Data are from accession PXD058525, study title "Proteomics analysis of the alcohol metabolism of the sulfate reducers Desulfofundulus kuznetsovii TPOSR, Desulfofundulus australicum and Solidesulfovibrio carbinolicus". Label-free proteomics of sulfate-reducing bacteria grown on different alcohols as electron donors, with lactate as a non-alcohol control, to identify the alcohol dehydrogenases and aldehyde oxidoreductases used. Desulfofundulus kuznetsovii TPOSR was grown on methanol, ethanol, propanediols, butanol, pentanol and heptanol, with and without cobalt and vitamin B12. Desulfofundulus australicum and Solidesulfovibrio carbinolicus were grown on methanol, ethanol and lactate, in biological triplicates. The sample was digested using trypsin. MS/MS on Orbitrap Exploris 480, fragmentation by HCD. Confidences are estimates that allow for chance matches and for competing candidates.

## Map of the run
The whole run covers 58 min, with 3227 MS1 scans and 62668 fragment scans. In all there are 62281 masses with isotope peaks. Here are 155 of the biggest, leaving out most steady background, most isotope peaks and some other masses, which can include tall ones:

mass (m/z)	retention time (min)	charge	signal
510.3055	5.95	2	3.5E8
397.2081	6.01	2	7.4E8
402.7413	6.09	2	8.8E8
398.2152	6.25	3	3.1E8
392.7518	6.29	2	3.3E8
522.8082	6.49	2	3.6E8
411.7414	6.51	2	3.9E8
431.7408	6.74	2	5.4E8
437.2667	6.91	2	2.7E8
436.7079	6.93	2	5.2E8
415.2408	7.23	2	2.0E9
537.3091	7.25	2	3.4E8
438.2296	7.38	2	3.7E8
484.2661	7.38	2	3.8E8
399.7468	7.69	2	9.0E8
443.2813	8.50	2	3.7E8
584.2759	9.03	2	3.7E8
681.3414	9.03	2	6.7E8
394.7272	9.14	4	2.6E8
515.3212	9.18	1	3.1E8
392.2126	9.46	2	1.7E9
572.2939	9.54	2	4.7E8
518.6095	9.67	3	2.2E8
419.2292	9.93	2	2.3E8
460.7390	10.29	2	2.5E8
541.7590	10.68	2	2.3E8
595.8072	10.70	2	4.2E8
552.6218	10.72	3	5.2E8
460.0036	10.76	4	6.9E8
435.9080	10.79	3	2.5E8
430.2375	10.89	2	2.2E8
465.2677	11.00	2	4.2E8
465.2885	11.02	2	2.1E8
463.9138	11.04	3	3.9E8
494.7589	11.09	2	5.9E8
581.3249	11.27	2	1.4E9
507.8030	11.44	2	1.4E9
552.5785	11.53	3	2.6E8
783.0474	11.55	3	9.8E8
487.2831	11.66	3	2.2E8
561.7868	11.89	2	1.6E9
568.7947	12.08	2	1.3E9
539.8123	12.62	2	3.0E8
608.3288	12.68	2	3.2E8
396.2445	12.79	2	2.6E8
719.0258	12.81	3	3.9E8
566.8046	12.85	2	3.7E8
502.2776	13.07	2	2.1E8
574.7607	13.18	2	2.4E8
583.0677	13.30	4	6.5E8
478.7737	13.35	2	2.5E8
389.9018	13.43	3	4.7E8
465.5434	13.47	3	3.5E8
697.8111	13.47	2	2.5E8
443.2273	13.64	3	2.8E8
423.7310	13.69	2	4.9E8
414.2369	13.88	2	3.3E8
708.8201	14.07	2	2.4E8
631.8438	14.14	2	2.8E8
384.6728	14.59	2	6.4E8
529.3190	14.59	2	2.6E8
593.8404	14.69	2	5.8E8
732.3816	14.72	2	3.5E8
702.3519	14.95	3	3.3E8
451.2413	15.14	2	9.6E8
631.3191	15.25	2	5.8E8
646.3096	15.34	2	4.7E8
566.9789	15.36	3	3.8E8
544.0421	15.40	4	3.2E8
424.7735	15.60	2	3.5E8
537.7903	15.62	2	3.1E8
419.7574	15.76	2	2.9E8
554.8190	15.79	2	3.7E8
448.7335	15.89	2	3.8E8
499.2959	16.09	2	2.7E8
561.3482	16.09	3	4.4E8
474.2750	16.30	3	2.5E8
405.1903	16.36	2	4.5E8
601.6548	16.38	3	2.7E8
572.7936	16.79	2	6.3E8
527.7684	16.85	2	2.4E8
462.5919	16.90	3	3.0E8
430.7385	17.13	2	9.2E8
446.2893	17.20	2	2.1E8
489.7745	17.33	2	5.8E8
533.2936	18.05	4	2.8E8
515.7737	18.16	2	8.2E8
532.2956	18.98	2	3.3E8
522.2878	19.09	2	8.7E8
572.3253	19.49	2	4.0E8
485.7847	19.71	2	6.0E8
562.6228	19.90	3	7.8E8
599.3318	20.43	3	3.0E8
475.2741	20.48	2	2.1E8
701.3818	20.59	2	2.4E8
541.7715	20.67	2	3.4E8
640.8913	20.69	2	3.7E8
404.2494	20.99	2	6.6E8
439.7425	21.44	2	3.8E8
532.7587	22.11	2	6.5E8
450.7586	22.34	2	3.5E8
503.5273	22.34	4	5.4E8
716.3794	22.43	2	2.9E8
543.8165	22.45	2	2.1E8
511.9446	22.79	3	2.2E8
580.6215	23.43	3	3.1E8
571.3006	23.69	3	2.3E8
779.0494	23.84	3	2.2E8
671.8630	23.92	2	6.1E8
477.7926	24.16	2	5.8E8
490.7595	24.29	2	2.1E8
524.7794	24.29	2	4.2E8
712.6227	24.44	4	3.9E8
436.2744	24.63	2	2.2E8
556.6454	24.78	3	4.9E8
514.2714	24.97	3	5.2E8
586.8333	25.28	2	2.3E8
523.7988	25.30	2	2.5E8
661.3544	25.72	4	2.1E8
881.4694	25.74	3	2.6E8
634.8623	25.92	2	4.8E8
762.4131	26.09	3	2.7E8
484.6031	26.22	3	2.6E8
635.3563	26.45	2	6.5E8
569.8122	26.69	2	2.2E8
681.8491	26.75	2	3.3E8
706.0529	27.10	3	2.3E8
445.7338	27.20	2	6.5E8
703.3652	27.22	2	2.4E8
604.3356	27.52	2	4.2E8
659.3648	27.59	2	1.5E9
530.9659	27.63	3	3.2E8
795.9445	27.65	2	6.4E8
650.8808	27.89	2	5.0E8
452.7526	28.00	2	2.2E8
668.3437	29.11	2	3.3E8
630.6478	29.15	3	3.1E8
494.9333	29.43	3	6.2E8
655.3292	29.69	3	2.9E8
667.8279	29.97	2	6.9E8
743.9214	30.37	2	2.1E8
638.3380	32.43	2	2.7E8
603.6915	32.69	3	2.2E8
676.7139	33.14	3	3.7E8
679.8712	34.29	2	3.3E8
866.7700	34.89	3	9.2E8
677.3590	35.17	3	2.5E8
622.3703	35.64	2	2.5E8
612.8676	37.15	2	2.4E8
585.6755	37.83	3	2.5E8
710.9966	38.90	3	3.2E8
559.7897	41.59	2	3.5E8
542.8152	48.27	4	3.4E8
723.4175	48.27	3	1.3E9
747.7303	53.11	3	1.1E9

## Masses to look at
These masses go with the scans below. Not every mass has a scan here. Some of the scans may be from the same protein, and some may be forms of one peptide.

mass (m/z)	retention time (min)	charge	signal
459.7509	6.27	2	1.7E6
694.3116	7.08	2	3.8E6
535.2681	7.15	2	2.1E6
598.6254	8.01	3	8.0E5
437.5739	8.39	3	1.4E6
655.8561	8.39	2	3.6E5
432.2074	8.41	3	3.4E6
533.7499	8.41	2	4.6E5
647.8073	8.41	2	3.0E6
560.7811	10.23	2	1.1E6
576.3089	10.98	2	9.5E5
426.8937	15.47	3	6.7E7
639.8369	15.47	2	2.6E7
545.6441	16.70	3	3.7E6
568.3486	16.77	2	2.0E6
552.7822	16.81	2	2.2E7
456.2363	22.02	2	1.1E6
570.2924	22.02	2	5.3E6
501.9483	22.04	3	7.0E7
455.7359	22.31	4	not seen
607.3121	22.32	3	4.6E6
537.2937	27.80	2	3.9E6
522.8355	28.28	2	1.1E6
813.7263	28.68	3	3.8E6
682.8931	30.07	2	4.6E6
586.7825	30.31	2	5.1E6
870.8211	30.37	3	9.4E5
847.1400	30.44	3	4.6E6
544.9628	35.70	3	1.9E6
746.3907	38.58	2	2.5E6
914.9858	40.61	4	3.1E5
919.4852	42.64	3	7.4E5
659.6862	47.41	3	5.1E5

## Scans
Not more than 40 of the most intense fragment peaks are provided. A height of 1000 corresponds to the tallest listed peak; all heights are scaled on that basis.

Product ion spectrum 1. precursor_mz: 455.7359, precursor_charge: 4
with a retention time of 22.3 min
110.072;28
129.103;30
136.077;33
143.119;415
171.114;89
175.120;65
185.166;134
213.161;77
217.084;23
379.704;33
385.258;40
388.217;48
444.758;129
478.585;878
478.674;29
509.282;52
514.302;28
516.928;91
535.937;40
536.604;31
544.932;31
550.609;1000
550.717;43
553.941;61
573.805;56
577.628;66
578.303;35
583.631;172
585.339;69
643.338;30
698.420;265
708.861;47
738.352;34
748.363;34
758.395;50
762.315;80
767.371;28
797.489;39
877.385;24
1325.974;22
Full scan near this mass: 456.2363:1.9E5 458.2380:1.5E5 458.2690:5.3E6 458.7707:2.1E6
Best match: AVTDMREEIPARFER
Confidence: 99%
Not ruled out: none in contention
Fragment annotation: {"175.120": "y1", "388.217": "y6^2+", "444.758": "y7^2+", "509.282": "y8^2+", "573.805": "y9^2+", "478.585": "y11^3+", "516.928": "y12^3+", "550.609": "y13^3+", "583.631": "y14^3+", "171.114": "b2", "758.395": "y6-NH3", "379.704": "y6-NH3^2+", "643.338": "y10-NH3^2+", "708.861": "y11-NH3^2+", "143.119": "a2", "217.084": "internal-TD"}
Probable co-eluting peptide: IVLAEPIR (2+), giving b2 213.161, y3 385.258, y4 514.302, y5 585.339, y6 698.420, y7 797.489

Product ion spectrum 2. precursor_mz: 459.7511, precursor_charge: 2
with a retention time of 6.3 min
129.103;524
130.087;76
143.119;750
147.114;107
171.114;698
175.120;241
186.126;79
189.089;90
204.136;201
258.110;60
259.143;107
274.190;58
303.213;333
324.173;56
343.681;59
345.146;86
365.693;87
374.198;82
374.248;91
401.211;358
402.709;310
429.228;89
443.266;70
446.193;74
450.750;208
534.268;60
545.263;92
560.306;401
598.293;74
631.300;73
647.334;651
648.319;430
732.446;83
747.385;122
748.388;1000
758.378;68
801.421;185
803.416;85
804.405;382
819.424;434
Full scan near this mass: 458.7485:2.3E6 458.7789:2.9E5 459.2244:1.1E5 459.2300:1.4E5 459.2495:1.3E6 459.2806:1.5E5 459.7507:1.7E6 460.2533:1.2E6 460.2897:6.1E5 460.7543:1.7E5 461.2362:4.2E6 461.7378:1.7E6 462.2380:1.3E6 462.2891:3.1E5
Best match: VATSGEAVGK
Confidence: 99%
Not ruled out: none in contention
Fragment annotation: {"147.114": "y1", "204.136": "y2", "374.248": "y4", "560.306": "y6", "647.334": "y7", "324.173": "y7^2+", "748.388": "y8", "819.424": "y9", "171.114": "b2", "545.263": "b6", "129.103": "y1-H2O", "130.087": "y1-NH3", "186.126": "y2-H2O", "365.693": "y8-H2O^2+", "801.421": "y9-H2O", "401.211": "y9-H2O^2+", "598.293": "b7-H2O", "143.119": "a2", "450.750": "precursor-H2O^2+", "189.089": "internal-TS", "258.110": "internal-GEA"}

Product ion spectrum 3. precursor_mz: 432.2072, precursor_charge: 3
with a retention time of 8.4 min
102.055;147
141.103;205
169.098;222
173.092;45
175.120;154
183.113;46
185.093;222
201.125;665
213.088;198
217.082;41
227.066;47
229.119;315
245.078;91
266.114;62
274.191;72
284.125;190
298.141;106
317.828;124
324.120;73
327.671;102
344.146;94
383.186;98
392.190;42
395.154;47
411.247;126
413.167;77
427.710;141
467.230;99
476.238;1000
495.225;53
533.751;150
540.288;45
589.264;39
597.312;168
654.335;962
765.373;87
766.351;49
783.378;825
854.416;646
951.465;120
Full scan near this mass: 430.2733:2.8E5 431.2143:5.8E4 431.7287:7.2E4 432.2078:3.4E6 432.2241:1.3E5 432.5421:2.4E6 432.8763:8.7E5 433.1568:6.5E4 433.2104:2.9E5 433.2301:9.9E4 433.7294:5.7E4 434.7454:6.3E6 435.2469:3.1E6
Best match: VEDPAEGGEHVR
Confidence: 99%
Not ruled out: none in contention
Fragment annotation: {"175.120": "y1", "274.191": "y2", "411.247": "y3", "540.288": "y4", "597.312": "y5", "654.335": "y6", "327.671": "y6^2+", "783.378": "y7", "392.190": "y7^2+", "854.416": "y8", "427.710": "y8^2+", "951.465": "y9", "476.238": "y9^2+", "317.828": "y9^3+", "533.751": "y10^2+", "229.119": "b2", "344.146": "b3", "765.373": "y7-H2O", "766.351": "y7-NH3", "383.186": "y7-H2O^2+", "467.230": "y9-H2O^2+", "589.264": "y11-H2O^2+", "201.125": "a2", "141.103": "internal-PA-CO", "169.098": "internal-PA", "185.093": "internal-DP-CO", "213.088": "internal-DP", "217.082": "internal-ED-CO", "227.066": "internal-ED-H2O", "245.078": "internal-ED", "284.125": "internal-DPA", "298.141": "internal-PAE", "413.167": "internal-EDPA", "102.055": "E immonium"}

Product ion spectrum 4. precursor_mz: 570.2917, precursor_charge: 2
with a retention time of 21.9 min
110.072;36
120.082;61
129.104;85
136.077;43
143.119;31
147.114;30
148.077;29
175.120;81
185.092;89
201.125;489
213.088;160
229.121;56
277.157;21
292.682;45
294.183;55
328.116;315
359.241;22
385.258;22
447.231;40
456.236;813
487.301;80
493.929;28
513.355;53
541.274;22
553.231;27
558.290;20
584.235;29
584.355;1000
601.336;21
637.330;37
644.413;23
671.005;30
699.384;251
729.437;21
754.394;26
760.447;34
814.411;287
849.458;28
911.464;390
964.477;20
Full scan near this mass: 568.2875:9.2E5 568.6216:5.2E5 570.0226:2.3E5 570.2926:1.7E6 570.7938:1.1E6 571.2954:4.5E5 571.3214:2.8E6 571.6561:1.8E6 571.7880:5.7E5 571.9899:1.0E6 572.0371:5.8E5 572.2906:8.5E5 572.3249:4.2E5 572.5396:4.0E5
Best match: DIPDDPGALAR
Confidence: 99%
Not ruled out: none in contention
Fragment annotation: {"175.120": "y1", "359.241": "y3", "487.301": "y5", "584.355": "y6", "292.682": "y6^2+", "699.384": "y7", "814.411": "y8", "911.464": "y9", "456.236": "y9^2+", "229.121": "b2", "447.231": "y9-H2O^2+", "201.125": "a2", "185.092": "internal-PD-CO", "213.088": "internal-PD", "328.116": "internal-PDD", "553.231": "internal-PDDPGA"}

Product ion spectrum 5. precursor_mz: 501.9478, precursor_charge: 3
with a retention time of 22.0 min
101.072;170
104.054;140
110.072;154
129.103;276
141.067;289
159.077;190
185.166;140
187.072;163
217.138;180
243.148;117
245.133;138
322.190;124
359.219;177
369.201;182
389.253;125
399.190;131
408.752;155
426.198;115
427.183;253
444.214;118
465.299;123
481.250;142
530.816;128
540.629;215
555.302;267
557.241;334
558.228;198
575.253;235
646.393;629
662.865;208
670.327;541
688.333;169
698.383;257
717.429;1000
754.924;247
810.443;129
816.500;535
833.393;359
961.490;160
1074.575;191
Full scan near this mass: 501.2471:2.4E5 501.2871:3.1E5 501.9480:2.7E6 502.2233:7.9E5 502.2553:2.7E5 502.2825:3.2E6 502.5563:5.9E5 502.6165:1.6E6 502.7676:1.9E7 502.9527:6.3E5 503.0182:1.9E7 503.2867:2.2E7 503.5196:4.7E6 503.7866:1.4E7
Best match: QSDLMIVAGTVNKK
Confidence: 90%
Not ruled out: none in contention
Fragment annotation: {"389.253": "y3", "646.393": "y6", "717.429": "y7", "359.219": "y7^2+", "816.500": "y8", "408.752": "y8^2+", "465.299": "y9^2+", "530.816": "y10^2+", "444.214": "b4", "575.253": "b5", "688.333": "b6", "129.103": "y1-H2O", "426.198": "b4-H2O", "427.183": "b4-NH3", "557.241": "b5-H2O", "558.228": "b5-NH3", "670.327": "b6-H2O", "101.072": "a1", "141.067": "internal-GT-H2O", "159.077": "internal-GT", "217.138": "internal-LM-CO", "243.148": "internal-NK", "245.133": "internal-LM", "104.054": "M immonium"}

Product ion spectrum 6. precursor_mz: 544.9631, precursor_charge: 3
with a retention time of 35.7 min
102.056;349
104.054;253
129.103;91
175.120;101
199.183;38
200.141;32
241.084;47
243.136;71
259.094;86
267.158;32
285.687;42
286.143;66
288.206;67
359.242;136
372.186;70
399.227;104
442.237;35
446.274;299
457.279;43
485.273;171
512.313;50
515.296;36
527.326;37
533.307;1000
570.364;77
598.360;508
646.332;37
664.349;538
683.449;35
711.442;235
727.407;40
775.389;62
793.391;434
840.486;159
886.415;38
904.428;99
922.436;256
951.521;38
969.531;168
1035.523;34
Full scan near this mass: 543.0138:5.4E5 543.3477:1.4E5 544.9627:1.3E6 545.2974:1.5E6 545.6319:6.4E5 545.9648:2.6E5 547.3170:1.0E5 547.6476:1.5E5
Best match: AKGDLLLEEMSSALR
Confidence: 99%
Not ruled out: none in contention
Fragment annotation: {"175.120": "y1", "288.206": "y2", "359.242": "y3", "446.274": "y4", "533.307": "y5", "267.158": "y5^2+", "664.349": "y6", "793.391": "y7", "922.436": "y8", "1035.523": "y9", "200.141": "b2", "372.186": "b4", "485.273": "b5", "598.360": "b6", "711.442": "b7", "840.486": "b8", "969.531": "b9", "515.296": "y5-H2O", "646.332": "y6-H2O", "904.428": "y8-H2O", "951.521": "b9-H2O", "457.279": "a5", "570.364": "a6", "683.449": "a7", "241.084": "internal-EE-H2O", "243.136": "internal-LE", "259.094": "internal-EE", "286.143": "internal-GDL", "399.227": "internal-GDLL", "102.056": "E immonium", "104.054": "M immonium"}

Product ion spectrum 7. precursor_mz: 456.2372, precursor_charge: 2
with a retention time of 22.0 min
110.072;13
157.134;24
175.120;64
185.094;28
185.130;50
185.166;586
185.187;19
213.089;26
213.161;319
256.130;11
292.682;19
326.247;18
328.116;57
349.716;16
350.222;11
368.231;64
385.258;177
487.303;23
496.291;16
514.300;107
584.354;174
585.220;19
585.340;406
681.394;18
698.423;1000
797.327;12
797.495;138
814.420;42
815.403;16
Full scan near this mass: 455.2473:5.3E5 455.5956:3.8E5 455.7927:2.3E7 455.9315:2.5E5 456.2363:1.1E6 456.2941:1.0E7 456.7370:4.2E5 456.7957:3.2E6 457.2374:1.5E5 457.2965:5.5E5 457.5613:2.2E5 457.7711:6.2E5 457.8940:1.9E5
Relative to scan 4, the neutral mass is about 228.11 Da lighter. The two peak together, so the shorter may have broken off the longer in the ion source. The peaks in common include scan 4's y1, y5, y6, y6^2+ and y8.
Best match: PDDPGALAR
Confidence: 85%
Not ruled out: none in contention
Fragment annotation: {"175.120": "y1", "487.303": "y5", "584.354": "y6", "292.682": "y6^2+", "814.420": "y8", "213.089": "b2", "328.116": "b3", "185.094": "a2"}

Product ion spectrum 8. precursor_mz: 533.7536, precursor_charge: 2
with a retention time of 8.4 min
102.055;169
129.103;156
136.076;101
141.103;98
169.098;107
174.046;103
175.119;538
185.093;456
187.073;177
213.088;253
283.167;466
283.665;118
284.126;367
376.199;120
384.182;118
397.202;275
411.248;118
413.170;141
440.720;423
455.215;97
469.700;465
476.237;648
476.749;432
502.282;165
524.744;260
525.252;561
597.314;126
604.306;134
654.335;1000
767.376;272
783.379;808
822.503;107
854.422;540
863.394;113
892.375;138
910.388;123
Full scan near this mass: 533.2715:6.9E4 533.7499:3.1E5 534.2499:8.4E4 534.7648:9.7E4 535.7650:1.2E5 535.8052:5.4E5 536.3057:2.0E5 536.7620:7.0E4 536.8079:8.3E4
Relative to scan 3, this peptide measures about 228.11 Da lighter. The two peak together, so the shorter may have broken off the longer in the ion source. The peaks in common include that scan's y1, y3, y5, y6, y7, y8 and y9^2+.
Best match: DPAEGGEHVR
Confidence: 99%
Not ruled out: none in contention
Fragment annotation: {"175.119": "y1", "411.248": "y3", "597.314": "y5", "654.335": "y6", "783.379": "y7", "854.422": "y8", "476.237": "y9^2+", "213.088": "b2", "284.126": "b3", "413.170": "b4", "892.375": "b9", "185.093": "a2", "524.744": "precursor-H2O^2+", "141.103": "internal-PA-CO", "169.098": "internal-PA", "187.073": "internal-EG", "102.055": "E immonium"}

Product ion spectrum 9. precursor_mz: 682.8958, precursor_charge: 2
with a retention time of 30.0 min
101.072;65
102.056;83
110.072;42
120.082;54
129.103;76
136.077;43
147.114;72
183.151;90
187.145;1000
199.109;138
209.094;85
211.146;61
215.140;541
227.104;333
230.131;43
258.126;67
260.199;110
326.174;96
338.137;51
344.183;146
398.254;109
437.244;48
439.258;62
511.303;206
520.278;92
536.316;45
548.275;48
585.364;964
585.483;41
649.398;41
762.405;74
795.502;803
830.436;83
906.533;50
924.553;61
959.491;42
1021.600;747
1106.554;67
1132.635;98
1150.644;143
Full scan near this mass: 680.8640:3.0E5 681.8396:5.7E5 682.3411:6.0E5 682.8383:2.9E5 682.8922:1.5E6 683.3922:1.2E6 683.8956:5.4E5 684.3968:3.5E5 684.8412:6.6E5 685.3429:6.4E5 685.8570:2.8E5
Best match: TIEPEPIPLDLK
Confidence: 90%
Not ruled out: none in contention
Fragment annotation: {"147.114": "y1", "260.199": "y2", "585.364": "y5", "795.502": "y7", "398.254": "y7^2+", "924.553": "y8", "1021.600": "y9", "511.303": "y9^2+", "1150.644": "y10", "215.140": "b2", "344.183": "b3", "129.103": "y1-H2O", "906.533": "y8-H2O", "1132.635": "y10-H2O", "326.174": "b3-H2O", "762.405": "b7-H2O", "187.145": "a2", "183.151": "internal-PI-CO", "199.109": "internal-EP-CO", "209.094": "internal-EP-H2O", "211.146": "internal-PI", "227.104": "internal-EP", "437.244": "internal-PEPI", "439.258": "internal-IPLD", "649.398": "internal-PIPLDL", "102.056": "E immonium"}

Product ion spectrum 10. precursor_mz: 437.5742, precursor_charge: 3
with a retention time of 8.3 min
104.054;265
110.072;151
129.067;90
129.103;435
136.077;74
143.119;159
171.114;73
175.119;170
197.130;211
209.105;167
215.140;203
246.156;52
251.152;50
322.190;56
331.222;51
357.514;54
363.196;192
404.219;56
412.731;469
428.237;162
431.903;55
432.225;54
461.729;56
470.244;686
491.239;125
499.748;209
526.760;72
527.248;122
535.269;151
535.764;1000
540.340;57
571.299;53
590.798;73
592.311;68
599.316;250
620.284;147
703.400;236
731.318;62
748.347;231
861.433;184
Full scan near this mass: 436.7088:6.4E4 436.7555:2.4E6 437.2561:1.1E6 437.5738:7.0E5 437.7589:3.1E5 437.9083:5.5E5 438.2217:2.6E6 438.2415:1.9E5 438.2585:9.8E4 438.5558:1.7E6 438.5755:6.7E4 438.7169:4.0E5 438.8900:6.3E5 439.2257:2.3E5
Best match: LKAHLQENMAR
Confidence: 99%
Not ruled out: none in contention
Fragment annotation: {"175.119": "y1", "246.156": "y2", "491.239": "y4", "620.284": "y5", "748.347": "y6", "861.433": "y7", "499.748": "y8^2+", "535.269": "y9^2+", "599.316": "y10^2+", "731.318": "y6-NH3", "526.760": "y9-NH3^2+", "590.798": "y10-NH3^2+", "431.903": "precursor-NH3^3+", "322.190": "internal-AHL", "104.054": "M immonium", "110.072": "H immonium"}

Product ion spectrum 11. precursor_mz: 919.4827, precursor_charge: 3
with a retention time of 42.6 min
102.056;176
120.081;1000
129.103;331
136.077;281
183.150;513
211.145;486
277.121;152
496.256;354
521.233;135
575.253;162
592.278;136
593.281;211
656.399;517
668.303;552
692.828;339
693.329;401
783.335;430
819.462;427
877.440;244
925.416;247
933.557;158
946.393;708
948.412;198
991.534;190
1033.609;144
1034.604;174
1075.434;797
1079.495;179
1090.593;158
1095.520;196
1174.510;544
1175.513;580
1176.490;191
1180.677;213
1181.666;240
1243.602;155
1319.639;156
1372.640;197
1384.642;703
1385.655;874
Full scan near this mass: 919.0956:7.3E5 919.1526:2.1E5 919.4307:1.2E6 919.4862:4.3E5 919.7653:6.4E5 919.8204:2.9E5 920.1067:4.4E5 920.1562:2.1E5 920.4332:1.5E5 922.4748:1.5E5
Best match: AKTEGYNLLVDDQGAFTLYPLLEGK as its M+1 isotope
Confidence: 85%
Not ruled out: none in contention
Fragment annotation: {"656.399": "y6", "819.462": "y7", "1033.609": "y9", "1180.677": "y10", "877.440": "b8", "1319.639": "b12", "129.103": "y1-H2O", "102.056": "E immonium", "120.081": "F immonium", "136.077": "Y immonium", "1034.604": "y9 iso1"}

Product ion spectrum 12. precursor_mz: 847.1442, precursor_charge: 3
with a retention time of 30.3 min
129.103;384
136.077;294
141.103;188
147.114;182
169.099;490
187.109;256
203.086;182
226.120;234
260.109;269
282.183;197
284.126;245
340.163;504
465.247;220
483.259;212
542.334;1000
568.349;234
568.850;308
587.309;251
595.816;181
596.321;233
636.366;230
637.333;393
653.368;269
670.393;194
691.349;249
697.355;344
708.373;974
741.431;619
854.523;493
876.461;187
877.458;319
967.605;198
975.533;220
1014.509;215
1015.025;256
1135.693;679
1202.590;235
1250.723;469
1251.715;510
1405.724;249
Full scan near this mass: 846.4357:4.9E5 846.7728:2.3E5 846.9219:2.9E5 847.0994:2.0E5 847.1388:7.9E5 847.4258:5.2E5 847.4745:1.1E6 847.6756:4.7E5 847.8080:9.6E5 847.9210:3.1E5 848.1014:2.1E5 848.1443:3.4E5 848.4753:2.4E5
Best match: PQNPSLAPAVNTVDPALIAQPAVQK
Confidence: 99%
Not ruled out: none in contention
Fragment annotation: {"147.114": "y1", "542.334": "y5", "670.393": "y6", "741.431": "y7", "854.523": "y8", "967.605": "y9", "1135.693": "y11", "568.349": "y11^2+", "1250.723": "y12", "226.120": "b2", "340.163": "b3", "637.333": "b6", "708.373": "b7", "876.461": "b9", "975.533": "b10", "129.103": "y1-H2O", "653.368": "y6-NH3", "691.349": "b7-NH3", "141.103": "internal-AP-CO", "169.099": "internal-AP", "282.183": "internal-LAP", "284.126": "internal-DPA", "483.259": "internal-PAVNT", "568.850": "y11^2+ iso1"}

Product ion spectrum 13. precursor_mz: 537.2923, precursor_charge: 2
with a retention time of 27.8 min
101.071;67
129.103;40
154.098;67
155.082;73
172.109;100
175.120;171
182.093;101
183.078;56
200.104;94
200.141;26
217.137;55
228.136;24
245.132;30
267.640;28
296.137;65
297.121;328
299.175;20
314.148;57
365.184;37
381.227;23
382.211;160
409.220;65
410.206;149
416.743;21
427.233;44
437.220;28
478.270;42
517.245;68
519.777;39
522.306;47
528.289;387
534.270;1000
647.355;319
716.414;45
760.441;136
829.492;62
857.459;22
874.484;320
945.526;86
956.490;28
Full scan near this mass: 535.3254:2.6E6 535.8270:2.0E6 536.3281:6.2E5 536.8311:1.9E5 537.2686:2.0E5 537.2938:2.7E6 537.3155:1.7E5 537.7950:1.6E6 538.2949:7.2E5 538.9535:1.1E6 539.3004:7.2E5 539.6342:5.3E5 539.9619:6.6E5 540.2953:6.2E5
Best match: QANLLPFDR
Confidence: 99%
Not ruled out: none in contention
Fragment annotation: {"175.120": "y1", "437.220": "y3", "534.270": "y4", "267.640": "y4^2+", "647.355": "y5", "760.441": "y6", "874.484": "y7", "945.526": "y8", "200.104": "b2", "314.148": "b3", "427.233": "b4", "517.245": "y4-NH3", "857.459": "y7-NH3", "182.093": "b2-H2O", "183.078": "b2-NH3", "296.137": "b3-H2O", "297.121": "b3-NH3", "409.220": "b4-H2O", "410.206": "b4-NH3", "522.306": "b5-H2O", "101.071": "a1", "172.109": "a2", "528.289": "precursor-H2O^2+", "200.141": "internal-NL-CO", "217.137": "internal-PF-CO", "228.136": "internal-NL", "245.132": "internal-PF", "299.175": "internal-ANL"}

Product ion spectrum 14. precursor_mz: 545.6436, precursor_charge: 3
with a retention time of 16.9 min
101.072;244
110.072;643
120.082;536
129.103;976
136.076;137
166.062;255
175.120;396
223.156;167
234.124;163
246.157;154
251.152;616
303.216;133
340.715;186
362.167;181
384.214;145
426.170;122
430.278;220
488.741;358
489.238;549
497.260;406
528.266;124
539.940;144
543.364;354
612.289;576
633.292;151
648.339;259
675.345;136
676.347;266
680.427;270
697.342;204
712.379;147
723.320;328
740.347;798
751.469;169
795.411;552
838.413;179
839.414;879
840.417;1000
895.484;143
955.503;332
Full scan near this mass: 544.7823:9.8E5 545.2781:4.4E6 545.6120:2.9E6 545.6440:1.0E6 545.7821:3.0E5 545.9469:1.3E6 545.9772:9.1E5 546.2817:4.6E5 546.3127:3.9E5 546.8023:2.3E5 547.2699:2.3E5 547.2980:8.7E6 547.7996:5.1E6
Best match: RQGAEAVTAAHLALAR
Confidence: 90%
Not ruled out: none in contention
Fragment annotation: {"175.120": "y1", "246.157": "y2", "430.278": "y4", "543.364": "y5", "680.427": "y6", "340.715": "y6^2+", "751.469": "y7", "712.379": "b7", "955.503": "b10", "795.411": "b8-H2O", "101.072": "Q immonium", "110.072": "H immonium"}
Probable co-eluting peptide: AGLKYDFVQDNHAR (3+), giving y4 497.260, y5 612.289, b6 648.339, y6 740.347, y7 839.414

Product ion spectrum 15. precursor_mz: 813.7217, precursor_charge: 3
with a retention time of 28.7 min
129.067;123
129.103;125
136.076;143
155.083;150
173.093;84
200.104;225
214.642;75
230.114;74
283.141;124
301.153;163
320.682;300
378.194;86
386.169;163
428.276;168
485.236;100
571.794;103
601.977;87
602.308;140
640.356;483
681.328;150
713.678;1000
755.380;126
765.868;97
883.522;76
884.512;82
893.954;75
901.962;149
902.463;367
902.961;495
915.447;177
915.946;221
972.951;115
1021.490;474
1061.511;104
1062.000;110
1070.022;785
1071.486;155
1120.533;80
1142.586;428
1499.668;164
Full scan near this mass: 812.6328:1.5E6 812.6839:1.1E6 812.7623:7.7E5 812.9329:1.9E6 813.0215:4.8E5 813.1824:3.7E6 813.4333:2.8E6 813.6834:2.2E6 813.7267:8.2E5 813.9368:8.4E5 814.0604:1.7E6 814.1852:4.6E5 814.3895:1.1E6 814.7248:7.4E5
Best match: AGATPPDWLYVHNFDDPDRPR
Confidence: 90%
Not ruled out: none in contention
Fragment annotation: {"428.276": "y3", "214.642": "y3^2+", "640.356": "y5", "320.682": "y5^2+", "755.380": "y6", "378.194": "y6^2+", "765.868": "y12^2+", "915.447": "y14^2+", "972.951": "y15^2+", "1021.490": "y16^2+", "1070.022": "y17^2+", "1120.533": "y18^2+", "129.067": "b2", "200.104": "b3", "301.153": "b4", "1061.511": "y17-NH3^2+", "283.141": "b4-H2O", "155.083": "internal-AT-H2O", "173.093": "internal-AT", "230.114": "internal-GAT", "136.076": "Y immonium", "915.946": "y14^2+ iso1"}

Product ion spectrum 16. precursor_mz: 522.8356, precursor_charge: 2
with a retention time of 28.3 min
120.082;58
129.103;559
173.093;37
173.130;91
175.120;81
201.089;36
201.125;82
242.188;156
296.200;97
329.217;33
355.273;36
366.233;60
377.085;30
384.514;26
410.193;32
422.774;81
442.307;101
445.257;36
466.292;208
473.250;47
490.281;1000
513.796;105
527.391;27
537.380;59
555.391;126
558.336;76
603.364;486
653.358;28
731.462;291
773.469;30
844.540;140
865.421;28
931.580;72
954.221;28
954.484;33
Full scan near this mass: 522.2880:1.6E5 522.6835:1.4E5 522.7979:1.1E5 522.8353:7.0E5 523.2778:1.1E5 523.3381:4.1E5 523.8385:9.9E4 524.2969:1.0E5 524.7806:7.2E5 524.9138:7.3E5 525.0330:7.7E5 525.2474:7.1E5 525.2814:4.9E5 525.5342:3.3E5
Best match: LSLKIPFAR
Confidence: 99%
Not ruled out: none in contention
Fragment annotation: {"175.120": "y1", "490.281": "y4", "603.364": "y5", "731.462": "y6", "366.233": "y6^2+", "844.540": "y7", "422.774": "y7^2+", "931.580": "y8", "466.292": "y8^2+", "201.125": "b2", "442.307": "b4", "555.391": "b5", "473.250": "y4-NH3", "296.200": "b3-H2O", "537.380": "b5-H2O", "173.130": "a2", "242.188": "internal-LK", "355.273": "internal-LKI", "120.082": "F immonium"}

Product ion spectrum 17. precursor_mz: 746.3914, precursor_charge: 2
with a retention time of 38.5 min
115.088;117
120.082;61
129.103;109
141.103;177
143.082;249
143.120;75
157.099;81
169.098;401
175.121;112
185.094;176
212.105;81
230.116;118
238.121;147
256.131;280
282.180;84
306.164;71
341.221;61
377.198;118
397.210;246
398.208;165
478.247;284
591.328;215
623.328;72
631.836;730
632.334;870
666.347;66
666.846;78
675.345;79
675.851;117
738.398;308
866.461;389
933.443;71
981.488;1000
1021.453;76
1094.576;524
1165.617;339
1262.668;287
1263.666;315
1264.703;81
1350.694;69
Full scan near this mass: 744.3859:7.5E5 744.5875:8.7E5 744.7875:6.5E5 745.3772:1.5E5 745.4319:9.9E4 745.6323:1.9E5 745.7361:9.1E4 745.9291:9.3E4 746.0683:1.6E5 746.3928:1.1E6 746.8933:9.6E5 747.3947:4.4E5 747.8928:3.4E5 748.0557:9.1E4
Best match: AASPAIDQFLTAMR
Confidence: 99%
Not ruled out: none in contention
Fragment annotation: {"175.121": "y1", "306.164": "y2", "377.198": "y3", "478.247": "y4", "591.328": "y5", "738.398": "y6", "866.461": "y7", "981.488": "y8", "1094.576": "y9", "1165.617": "y10", "1262.668": "y11", "631.836": "y11^2+", "675.345": "y12^2+", "143.082": "b2", "230.116": "b3", "398.208": "b5", "623.328": "y11-NH3^2+", "666.347": "y12-H2O^2+", "666.846": "y12-NH3^2+", "212.105": "b3-H2O", "115.088": "a2", "141.103": "internal-PA-CO", "157.099": "internal-SP-CO", "169.098": "internal-PA", "185.094": "internal-SP", "238.121": "internal-ASP-H2O", "256.131": "internal-ASP", "397.210": "internal-PAID", "120.082": "F immonium", "632.334": "y11^2+ iso1", "675.851": "y12^2+ iso1", "1263.666": "y11 iso1"}

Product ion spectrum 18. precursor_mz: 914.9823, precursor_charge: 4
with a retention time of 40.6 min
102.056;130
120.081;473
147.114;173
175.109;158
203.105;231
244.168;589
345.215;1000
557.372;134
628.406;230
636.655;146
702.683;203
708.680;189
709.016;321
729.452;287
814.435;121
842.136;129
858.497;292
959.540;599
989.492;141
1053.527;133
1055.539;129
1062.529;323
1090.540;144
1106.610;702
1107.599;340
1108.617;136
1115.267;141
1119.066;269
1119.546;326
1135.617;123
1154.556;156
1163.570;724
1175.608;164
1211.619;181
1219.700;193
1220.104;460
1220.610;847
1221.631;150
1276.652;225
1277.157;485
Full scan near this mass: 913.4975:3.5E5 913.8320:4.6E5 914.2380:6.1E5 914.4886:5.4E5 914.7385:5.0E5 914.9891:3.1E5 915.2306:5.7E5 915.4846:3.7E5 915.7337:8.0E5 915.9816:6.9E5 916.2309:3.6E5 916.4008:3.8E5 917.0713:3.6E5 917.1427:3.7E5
Best match: unidentified
Some peaks fit a peptide that may have been co-isolated: TTPEGSIKPFEGKPEPGDLESELLFTETALVTPK (4+), giving y1 147.114, b2 203.105, y2 244.168, y3 345.215, y6 628.406, y7 729.452, b8 814.435, y8 858.497, y9 959.540, y10 1106.610, y11 1219.700

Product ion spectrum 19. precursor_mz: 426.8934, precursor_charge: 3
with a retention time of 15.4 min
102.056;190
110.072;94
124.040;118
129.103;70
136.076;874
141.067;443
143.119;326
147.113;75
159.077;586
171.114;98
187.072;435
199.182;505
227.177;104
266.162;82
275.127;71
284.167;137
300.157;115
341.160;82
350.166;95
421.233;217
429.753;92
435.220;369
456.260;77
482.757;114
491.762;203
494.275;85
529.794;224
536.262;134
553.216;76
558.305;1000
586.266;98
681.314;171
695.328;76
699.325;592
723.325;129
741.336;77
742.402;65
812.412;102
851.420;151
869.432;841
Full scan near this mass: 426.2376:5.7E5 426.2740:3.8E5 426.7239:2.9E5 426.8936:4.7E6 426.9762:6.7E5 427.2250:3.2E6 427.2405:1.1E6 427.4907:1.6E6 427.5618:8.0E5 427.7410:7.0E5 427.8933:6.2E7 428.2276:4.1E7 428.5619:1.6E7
Best match: YGAEVFRPSPR
Confidence: 99%
Not ruled out: none in contention
Fragment annotation: {"456.260": "y4", "429.753": "y7^2+", "494.275": "y8^2+", "529.794": "y9^2+", "558.305": "y10^2+", "742.402": "y6-NH3", "300.157": "internal-AEV", "102.056": "E immonium", "136.076": "Y immonium"}

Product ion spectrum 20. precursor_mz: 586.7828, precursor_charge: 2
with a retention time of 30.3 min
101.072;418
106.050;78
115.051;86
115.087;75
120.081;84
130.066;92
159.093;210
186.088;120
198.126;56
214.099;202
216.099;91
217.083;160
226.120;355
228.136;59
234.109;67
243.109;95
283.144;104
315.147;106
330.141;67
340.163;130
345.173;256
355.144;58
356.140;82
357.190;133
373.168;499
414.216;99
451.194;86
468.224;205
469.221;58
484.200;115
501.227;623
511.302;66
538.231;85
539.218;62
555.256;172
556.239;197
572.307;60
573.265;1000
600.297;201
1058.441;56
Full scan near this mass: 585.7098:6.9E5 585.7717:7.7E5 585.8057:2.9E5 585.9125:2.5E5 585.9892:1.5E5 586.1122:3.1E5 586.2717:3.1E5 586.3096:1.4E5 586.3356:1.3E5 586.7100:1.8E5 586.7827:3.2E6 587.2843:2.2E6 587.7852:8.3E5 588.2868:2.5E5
Best match: WWQVPQGGQS
Confidence: 99%
Not ruled out: none in contention
Fragment annotation: {"106.050": "y1", "234.109": "y2", "573.265": "y6", "373.168": "b2", "501.227": "b3", "600.297": "b4", "216.099": "y2-H2O", "217.083": "y2-NH3", "330.141": "y4-H2O", "555.256": "y6-H2O", "556.239": "y6-NH3", "484.200": "b3-NH3", "345.173": "a2", "115.051": "internal-GG", "186.088": "internal-QG", "198.126": "internal-PQ-CO", "226.120": "internal-PQ", "228.136": "internal-QV", "243.109": "internal-QGG", "283.144": "internal-PQG", "315.147": "internal-WQ", "340.163": "internal-PQGG", "414.216": "internal-WQV", "468.224": "internal-PQGGQ", "101.072": "Q immonium", "159.093": "W immonium"}

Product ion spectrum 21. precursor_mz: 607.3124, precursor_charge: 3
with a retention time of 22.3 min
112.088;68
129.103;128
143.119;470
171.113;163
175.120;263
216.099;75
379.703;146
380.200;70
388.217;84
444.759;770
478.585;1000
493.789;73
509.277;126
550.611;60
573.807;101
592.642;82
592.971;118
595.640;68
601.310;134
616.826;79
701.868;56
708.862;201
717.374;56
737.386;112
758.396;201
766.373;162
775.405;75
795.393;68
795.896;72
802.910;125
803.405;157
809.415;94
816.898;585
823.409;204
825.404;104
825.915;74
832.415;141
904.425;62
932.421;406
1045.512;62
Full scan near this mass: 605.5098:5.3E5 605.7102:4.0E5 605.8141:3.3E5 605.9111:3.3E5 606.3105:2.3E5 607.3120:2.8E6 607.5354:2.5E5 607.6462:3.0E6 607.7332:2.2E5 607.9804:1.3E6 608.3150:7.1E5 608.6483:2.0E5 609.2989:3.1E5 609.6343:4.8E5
The same neutral mass as scan 1, in a different charge state and at about the same time. The peaks in common include scan 1's b2, y1, y6^2+, y7^2+, y8^2+, y9^2+ and y13^3+.
Best match: AVTDMREEIPARFER
Confidence: 99%
Not ruled out: none in contention
Fragment annotation: {"175.120": "y1", "388.217": "y6^2+", "444.759": "y7^2+", "509.277": "y8^2+", "573.807": "y9^2+", "717.374": "y11^2+", "825.404": "y13^2+", "550.611": "y13^3+", "171.113": "b2", "932.421": "b8", "1045.512": "b9", "823.409": "b14^2+", "758.396": "y6-NH3", "379.703": "y6-NH3^2+", "708.862": "y11-NH3^2+", "766.373": "y12-NH3^2+", "816.898": "y13-NH3^2+", "143.119": "a2", "904.425": "a8", "601.310": "precursor-H2O^3+", "112.088": "R-NH3 immonium"}

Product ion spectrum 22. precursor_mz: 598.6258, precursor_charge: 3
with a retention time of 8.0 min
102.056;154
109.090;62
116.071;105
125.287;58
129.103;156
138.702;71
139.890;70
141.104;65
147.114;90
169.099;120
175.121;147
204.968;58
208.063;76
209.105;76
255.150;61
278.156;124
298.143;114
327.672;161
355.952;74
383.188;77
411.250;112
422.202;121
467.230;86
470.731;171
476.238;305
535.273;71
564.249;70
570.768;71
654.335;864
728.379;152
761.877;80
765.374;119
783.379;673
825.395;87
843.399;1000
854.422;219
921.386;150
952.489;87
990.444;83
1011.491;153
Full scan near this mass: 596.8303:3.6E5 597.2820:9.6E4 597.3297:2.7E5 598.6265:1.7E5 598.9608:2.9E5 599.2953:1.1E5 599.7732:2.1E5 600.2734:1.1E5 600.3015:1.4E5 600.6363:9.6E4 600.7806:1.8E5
Compared with scan 3, the neutral mass is about 499.26 Da heavier. Shared peaks include scan 3's y1, y3, y6, y6^2+, y7, y8 and y9^2+. Shifted by that mass: scan 3's b2 to 728.379 (b7 here), b3 to 843.399 (b8 here).
Best match: SGQARVEDPAEGGEHVR
Confidence: 99%
Not ruled out: none in contention
Fragment annotation: {"175.121": "y1", "411.250": "y3", "654.335": "y6", "327.672": "y6^2+", "783.379": "y7", "854.422": "y8", "476.238": "y9^2+", "825.395": "y15^2+", "728.379": "b7", "843.399": "b8", "422.202": "b8^2+", "470.731": "b9^2+", "1011.491": "b10", "570.768": "b11^2+", "765.374": "y7-H2O", "383.188": "y7-H2O^2+", "467.230": "y9-H2O^2+", "141.104": "internal-PA-CO", "169.099": "internal-PA", "298.143": "internal-PAE", "102.056": "E immonium"}

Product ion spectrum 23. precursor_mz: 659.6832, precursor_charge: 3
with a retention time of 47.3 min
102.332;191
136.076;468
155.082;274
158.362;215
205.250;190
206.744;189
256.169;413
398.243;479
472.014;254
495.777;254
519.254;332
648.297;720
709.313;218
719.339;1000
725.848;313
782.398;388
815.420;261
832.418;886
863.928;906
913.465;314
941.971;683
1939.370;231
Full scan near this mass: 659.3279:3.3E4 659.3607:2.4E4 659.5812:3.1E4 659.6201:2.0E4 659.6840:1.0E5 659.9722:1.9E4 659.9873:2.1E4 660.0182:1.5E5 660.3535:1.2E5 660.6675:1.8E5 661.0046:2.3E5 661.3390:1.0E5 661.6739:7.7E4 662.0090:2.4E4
Best match: AALAALVDYASVLAEDQTR
Confidence: 90%
Not ruled out: none in contention
Fragment annotation: {"519.254": "y4", "648.297": "y5", "719.339": "y6", "832.418": "y7", "256.169": "b3", "398.243": "b5", "913.465": "y8-H2O", "136.076": "Y immonium"}

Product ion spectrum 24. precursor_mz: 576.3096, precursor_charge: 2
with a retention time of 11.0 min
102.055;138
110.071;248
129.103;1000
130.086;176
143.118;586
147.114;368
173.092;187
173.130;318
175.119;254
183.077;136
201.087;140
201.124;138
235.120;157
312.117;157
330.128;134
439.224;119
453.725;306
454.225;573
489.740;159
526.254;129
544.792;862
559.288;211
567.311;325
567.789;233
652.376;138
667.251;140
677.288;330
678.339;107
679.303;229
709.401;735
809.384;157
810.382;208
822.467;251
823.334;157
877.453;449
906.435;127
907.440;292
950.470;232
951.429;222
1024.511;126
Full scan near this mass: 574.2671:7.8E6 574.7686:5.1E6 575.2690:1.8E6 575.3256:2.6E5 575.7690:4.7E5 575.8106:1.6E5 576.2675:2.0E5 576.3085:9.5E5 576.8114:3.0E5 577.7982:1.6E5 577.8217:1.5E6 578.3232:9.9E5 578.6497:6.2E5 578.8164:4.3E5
Best match: EAELGGPIHTK
Confidence: 99%
Not ruled out: none in contention
Fragment annotation: {"147.114": "y1", "652.376": "y6", "709.401": "y7", "822.467": "y8", "201.087": "b2", "330.128": "b3", "129.103": "y1-H2O", "130.086": "y1-NH3", "183.077": "b2-H2O", "312.117": "b3-H2O", "102.055": "a1", "173.092": "a2", "567.311": "precursor-H2O^2+", "567.789": "precursor-NH3^2+", "110.071": "H immonium"}

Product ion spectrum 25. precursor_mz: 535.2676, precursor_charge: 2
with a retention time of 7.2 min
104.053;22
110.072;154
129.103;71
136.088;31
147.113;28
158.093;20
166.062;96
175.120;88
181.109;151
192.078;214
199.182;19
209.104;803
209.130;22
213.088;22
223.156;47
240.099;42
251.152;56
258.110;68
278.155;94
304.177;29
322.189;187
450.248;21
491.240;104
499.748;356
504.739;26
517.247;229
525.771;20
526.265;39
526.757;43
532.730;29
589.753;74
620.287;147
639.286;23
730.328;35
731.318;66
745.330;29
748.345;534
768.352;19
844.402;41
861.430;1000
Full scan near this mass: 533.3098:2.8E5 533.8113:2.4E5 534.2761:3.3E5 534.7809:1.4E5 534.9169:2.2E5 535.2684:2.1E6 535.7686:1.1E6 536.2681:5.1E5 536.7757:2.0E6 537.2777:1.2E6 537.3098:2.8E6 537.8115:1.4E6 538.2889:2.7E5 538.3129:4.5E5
Against scan 10, the neutral mass is about 241.18 Da lighter. Shared peaks include scan 10's y1, y4, y5, y6, y7 and y8^2+.
Best match: AHLQENMAR
Confidence: 99%
Not ruled out: none in contention
Fragment annotation: {"175.120": "y1", "491.240": "y4", "620.287": "y5", "748.345": "y6", "861.430": "y7", "499.748": "y8^2+", "209.104": "b2", "322.189": "b3", "450.248": "b4", "158.093": "y1-NH3", "730.328": "y6-H2O", "731.318": "y6-NH3", "844.402": "y7-NH3", "304.177": "b3-H2O", "181.109": "a2", "526.265": "precursor-H2O^2+", "526.757": "precursor-NH3^2+", "223.156": "internal-HL-CO", "240.099": "internal-QE-H2O", "251.152": "internal-HL", "258.110": "internal-QE", "104.053": "M immonium", "110.072": "H immonium"}

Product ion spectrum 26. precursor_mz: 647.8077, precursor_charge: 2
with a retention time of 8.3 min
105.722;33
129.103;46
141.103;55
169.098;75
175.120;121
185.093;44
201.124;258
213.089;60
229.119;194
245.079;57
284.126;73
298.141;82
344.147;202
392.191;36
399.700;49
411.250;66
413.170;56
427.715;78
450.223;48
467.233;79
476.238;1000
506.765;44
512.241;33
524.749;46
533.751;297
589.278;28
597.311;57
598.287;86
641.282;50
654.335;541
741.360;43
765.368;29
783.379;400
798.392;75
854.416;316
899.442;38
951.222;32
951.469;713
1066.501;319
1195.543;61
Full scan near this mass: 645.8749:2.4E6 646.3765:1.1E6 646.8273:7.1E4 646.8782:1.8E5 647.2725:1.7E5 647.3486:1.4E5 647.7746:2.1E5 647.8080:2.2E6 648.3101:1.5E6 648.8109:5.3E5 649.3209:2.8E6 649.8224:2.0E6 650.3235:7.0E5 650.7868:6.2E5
Same neutral mass as scan 3, at another charge and at about the same time. Recurring here: that scan's y6, y7, y7^2+, y8, y8^2+, y9, y9^2+ and y10^2+.
Best match: VEDPAEGGEHVR
Confidence: 99%
Not ruled out: none in contention
Fragment annotation: {"175.120": "y1", "411.250": "y3", "597.311": "y5", "654.335": "y6", "783.379": "y7", "392.191": "y7^2+", "854.416": "y8", "427.715": "y8^2+", "951.469": "y9", "476.238": "y9^2+", "1066.501": "y10", "533.751": "y10^2+", "1195.543": "y11", "229.119": "b2", "344.147": "b3", "512.241": "b5", "641.282": "b6", "765.368": "y7-H2O", "467.233": "y9-H2O^2+", "524.749": "y10-H2O^2+", "201.124": "a2", "141.103": "internal-PA-CO", "169.098": "internal-PA", "185.093": "internal-DP-CO", "213.089": "internal-DP", "245.079": "internal-ED", "284.126": "internal-DPA", "298.141": "internal-PAE", "413.170": "internal-EDPA"}

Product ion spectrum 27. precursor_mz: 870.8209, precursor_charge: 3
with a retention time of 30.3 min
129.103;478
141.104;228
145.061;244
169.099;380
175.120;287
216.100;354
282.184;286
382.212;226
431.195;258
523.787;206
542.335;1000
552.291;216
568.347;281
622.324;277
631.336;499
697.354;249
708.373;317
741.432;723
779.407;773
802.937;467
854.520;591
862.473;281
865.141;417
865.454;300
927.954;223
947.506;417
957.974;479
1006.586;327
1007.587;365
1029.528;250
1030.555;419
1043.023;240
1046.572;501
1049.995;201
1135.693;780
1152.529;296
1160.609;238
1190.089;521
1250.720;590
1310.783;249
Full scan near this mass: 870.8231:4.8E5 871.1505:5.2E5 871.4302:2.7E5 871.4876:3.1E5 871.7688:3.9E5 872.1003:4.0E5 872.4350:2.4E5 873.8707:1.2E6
Compared with scan 12, the neutral mass is about 71.03 Da heavier. Shared peaks include that scan's y5, y7, y8, y11, y11^2+ and y12. Moved by the same mass: scan 12's b6 to 708.373 (b7 here), b7 to 779.407 (b8 here), b9 to 947.506 (b10 here), b10 to 1046.572 (b11 here).
Best match: APQNPSLAPAVNTVDPALIAQPAVQK
Confidence: 90%
Not ruled out: none in contention
Fragment annotation: {"542.335": "y5", "741.432": "y7", "854.520": "y8", "1135.693": "y11", "568.347": "y11^2+", "1250.720": "y12", "169.099": "b2", "708.373": "b7", "779.407": "b8", "947.506": "b10", "1046.572": "b11", "1160.609": "b12", "129.103": "y1-H2O", "141.104": "a2", "865.141": "precursor-NH3^3+", "216.100": "internal-NT", "282.184": "internal-LAP", "382.212": "internal-PAVN"}

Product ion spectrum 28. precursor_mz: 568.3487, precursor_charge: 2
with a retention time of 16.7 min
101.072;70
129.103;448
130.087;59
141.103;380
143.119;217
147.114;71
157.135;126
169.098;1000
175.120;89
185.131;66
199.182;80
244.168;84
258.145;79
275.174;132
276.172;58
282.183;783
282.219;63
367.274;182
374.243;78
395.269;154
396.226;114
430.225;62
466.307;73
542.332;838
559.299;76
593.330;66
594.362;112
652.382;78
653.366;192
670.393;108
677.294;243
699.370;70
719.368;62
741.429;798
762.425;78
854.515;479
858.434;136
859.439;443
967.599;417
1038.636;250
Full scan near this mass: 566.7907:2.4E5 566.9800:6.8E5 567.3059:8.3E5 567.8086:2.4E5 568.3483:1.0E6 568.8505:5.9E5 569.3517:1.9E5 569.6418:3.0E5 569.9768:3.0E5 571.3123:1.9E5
Relative to scan 12, this peptide measures about 1403.73 Da lighter. Recurring here: that scan's y1, y5, y6, y7, y8 and y9.
Best match: PALIAQPAVQK
Confidence: 99%
Not ruled out: none in contention
Fragment annotation: {"147.114": "y1", "275.174": "y2", "374.243": "y3", "542.332": "y5", "670.393": "y6", "741.429": "y7", "854.515": "y8", "967.599": "y9", "1038.636": "y10", "169.098": "b2", "282.183": "b3", "395.269": "b4", "466.307": "b5", "594.362": "b6", "129.103": "y1-H2O", "130.087": "y1-NH3", "258.145": "y2-NH3", "653.366": "y6-NH3", "141.103": "a2", "367.274": "a4", "157.135": "internal-AL-CO", "185.131": "internal-AL", "396.226": "internal-QPAV", "101.072": "Q immonium"}

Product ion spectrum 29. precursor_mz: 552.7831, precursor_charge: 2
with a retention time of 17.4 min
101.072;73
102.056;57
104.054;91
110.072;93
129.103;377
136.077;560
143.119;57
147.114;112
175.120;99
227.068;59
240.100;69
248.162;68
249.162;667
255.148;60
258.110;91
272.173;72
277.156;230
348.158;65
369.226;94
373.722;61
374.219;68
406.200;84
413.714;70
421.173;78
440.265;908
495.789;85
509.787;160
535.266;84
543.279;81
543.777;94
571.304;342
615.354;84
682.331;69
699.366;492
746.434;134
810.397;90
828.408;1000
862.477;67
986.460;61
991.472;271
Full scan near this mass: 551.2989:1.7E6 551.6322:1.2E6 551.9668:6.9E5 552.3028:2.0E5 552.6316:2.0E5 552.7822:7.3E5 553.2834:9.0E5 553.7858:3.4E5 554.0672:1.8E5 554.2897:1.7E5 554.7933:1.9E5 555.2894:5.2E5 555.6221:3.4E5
Best match: LYEQMPAPR
Confidence: 99%
Not ruled out: none in contention
Fragment annotation: {"175.120": "y1", "272.173": "y2", "440.265": "y4", "571.304": "y5", "699.366": "y6", "828.408": "y7", "991.472": "y8", "277.156": "b2", "406.200": "b3", "255.148": "y2-NH3", "682.331": "y6-NH3", "810.397": "y7-H2O", "249.162": "a2", "543.777": "precursor-H2O^2+", "240.100": "internal-EQ-H2O", "258.110": "internal-EQ", "421.173": "internal-YEQ", "101.072": "Q immonium", "102.056": "E immonium", "104.054": "M immonium", "136.077": "Y immonium"}

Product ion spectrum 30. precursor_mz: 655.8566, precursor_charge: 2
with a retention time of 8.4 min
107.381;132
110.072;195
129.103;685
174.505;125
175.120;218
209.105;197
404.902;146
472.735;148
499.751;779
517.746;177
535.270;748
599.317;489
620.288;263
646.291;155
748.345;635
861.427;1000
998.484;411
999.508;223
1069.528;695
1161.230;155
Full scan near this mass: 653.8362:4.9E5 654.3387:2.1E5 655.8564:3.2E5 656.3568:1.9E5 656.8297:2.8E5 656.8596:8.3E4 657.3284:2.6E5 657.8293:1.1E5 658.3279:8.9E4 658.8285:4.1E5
Same neutral mass as scan 10, in a different charge state and at about the same time. The peaks in common include that scan's y1, y5, y6, y7, y8^2+, y9^2+ and y10^2+.
Best match: LKAHLQENMAR
Confidence: 99%
Not ruled out: none in contention
Fragment annotation: {"175.120": "y1", "620.288": "y5", "748.345": "y6", "861.427": "y7", "998.484": "y8", "499.751": "y8^2+", "1069.528": "y9", "535.270": "y9^2+", "599.317": "y10^2+", "209.105": "internal-AH", "110.072": "H immonium"}

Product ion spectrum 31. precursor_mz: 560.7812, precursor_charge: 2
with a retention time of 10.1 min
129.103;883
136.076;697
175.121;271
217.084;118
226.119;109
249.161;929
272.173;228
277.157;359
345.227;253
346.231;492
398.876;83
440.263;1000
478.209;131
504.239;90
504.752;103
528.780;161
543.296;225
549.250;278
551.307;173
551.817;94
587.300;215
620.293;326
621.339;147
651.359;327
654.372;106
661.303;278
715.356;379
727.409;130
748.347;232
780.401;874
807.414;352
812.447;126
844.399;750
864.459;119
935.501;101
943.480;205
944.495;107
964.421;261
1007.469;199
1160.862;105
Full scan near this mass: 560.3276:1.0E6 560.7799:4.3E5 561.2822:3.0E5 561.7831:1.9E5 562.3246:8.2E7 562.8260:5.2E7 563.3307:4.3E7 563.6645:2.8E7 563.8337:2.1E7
Relative to scan 29, this peptide measures about 16.00 Da heavier. Recurring here: that scan's b2, y1, y2 and y4. Shifted by that mass: scan 29's y5 to 587.300, y6 to 715.356, y7 to 844.399, y8 to 1007.469.
Best match: LYEQM[Oxidation]PAPR
Confidence: 99%
Not ruled out: none in contention
Fragment annotation: {"175.121": "y1", "272.173": "y2", "440.263": "y4", "587.300": "y5", "715.356": "y6", "844.399": "y7", "1007.469": "y8", "504.239": "y8^2+", "277.157": "b2", "651.359": "y6-CH4SO", "780.401": "y7-CH4SO", "249.161": "a2", "528.780": "precursor-CH4SO^2+", "136.076": "Y immonium"}
Probable co-eluting peptide: GVSEQAAGMDR (2+), giving y4 478.209, y5 549.250, y7 748.347, y9 964.421

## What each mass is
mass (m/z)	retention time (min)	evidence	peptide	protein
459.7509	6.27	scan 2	VATSGEAVGK	endopeptidase La (A0A4P6HT51)
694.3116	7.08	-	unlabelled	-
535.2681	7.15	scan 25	AHLQENMAR	endopeptidase La (A0A4P6HT51)
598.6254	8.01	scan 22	SGQARVEDPAEGGEHVR	endopeptidase La (A0A4P6HT51)
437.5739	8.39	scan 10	LKAHLQENMAR	endopeptidase La (A0A4P6HT51)
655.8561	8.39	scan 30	LKAHLQENMAR	endopeptidase La (A0A4P6HT51)
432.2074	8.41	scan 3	VEDPAEGGEHVR	endopeptidase La (A0A4P6HT51)
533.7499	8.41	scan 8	DPAEGGEHVR	endopeptidase La (A0A4P6HT51)
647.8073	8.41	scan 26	VEDPAEGGEHVR	endopeptidase La (A0A4P6HT51)
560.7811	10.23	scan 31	LYEQM[Oxidation]PAPR	nuoB
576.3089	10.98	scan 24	EAELGGPIHTK	endopeptidase La (A0A4P6HT51)
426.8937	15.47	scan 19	YGAEVFRPSPR	nuoB
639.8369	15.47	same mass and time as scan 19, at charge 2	YGAEVFRPSPR	nuoB
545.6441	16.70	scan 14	RQGAEAVTAAHLALAR	endopeptidase La (A0A4P6HT51)
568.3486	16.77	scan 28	PALIAQPAVQK	nuoB
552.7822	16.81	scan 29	LYEQMPAPR	nuoB
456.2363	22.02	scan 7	PDDPGALAR	endopeptidase La (A0A4P6HT51)
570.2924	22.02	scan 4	DIPDDPGALAR	endopeptidase La (A0A4P6HT51)
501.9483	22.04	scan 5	QSDLMIVAGTVNKK	nuoB
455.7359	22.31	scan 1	AVTDMREEIPARFER	endopeptidase La (A0A4P6HT51)
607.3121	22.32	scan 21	AVTDMREEIPARFER	endopeptidase La (A0A4P6HT51)
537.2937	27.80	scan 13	QANLLPFDR	endopeptidase La (A0A4P6HT51)
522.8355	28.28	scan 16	LSLKIPFAR	endopeptidase La (A0A4P6HT51)
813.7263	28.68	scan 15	AGATPPDWLYVHNFDDPDRPR	endopeptidase La (A0A4P6HT51)
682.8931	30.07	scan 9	TIEPEPIPLDLK	endopeptidase La (A0A4P6HT51)
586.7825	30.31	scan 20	WWQVPQGGQS	nuoB
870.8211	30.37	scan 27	APQNPSLAPAVNTVDPALIAQPAVQK	nuoB
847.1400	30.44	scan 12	PQNPSLAPAVNTVDPALIAQPAVQK	nuoB
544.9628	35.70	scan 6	AKGDLLLEEMSSALR	endopeptidase La (A0A4P6HT51)
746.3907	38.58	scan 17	AASPAIDQFLTAMR	endopeptidase La (A0A4P6HT51)
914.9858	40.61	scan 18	unlabelled	-
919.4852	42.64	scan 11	AKTEGYNLLVDDQGAFTLYPLLEGK as its M+1 isotope	endopeptidase La (A0A4P6HT51)
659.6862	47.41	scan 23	AALAALVDYASVLAEDQTR	endopeptidase La (A0A4P6HT51)

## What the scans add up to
- Scans 1, 2, 3, 4, 6, 7, 8, 9, 10, 11, 13, 14, 15, 16, 17, 21, 22, 23, 24, 25, 26 and 30: 19 peptides of endopeptidase La (C3Y92_19745, A0A4P6HT51, Solidesulfovibrio carbinolicus). These scans cover residues 26-36, 82-102, 121-135, 164-188, 208-222, 259-272, 390-406, 409-420, 446-456, 474-510, 522-537, 562-571 and 608-618 of its 803 residues.
- Scans 5, 12, 19, 20, 27, 28, 29 and 31: 7 peptides of NADH-quinone oxidoreductase subunit B (nuoB, A0A4P6HM08, Solidesulfovibrio carbinolicus). These scans cover residues 2-27, 64-88, 96-104 and 167-176 of its 176 residues.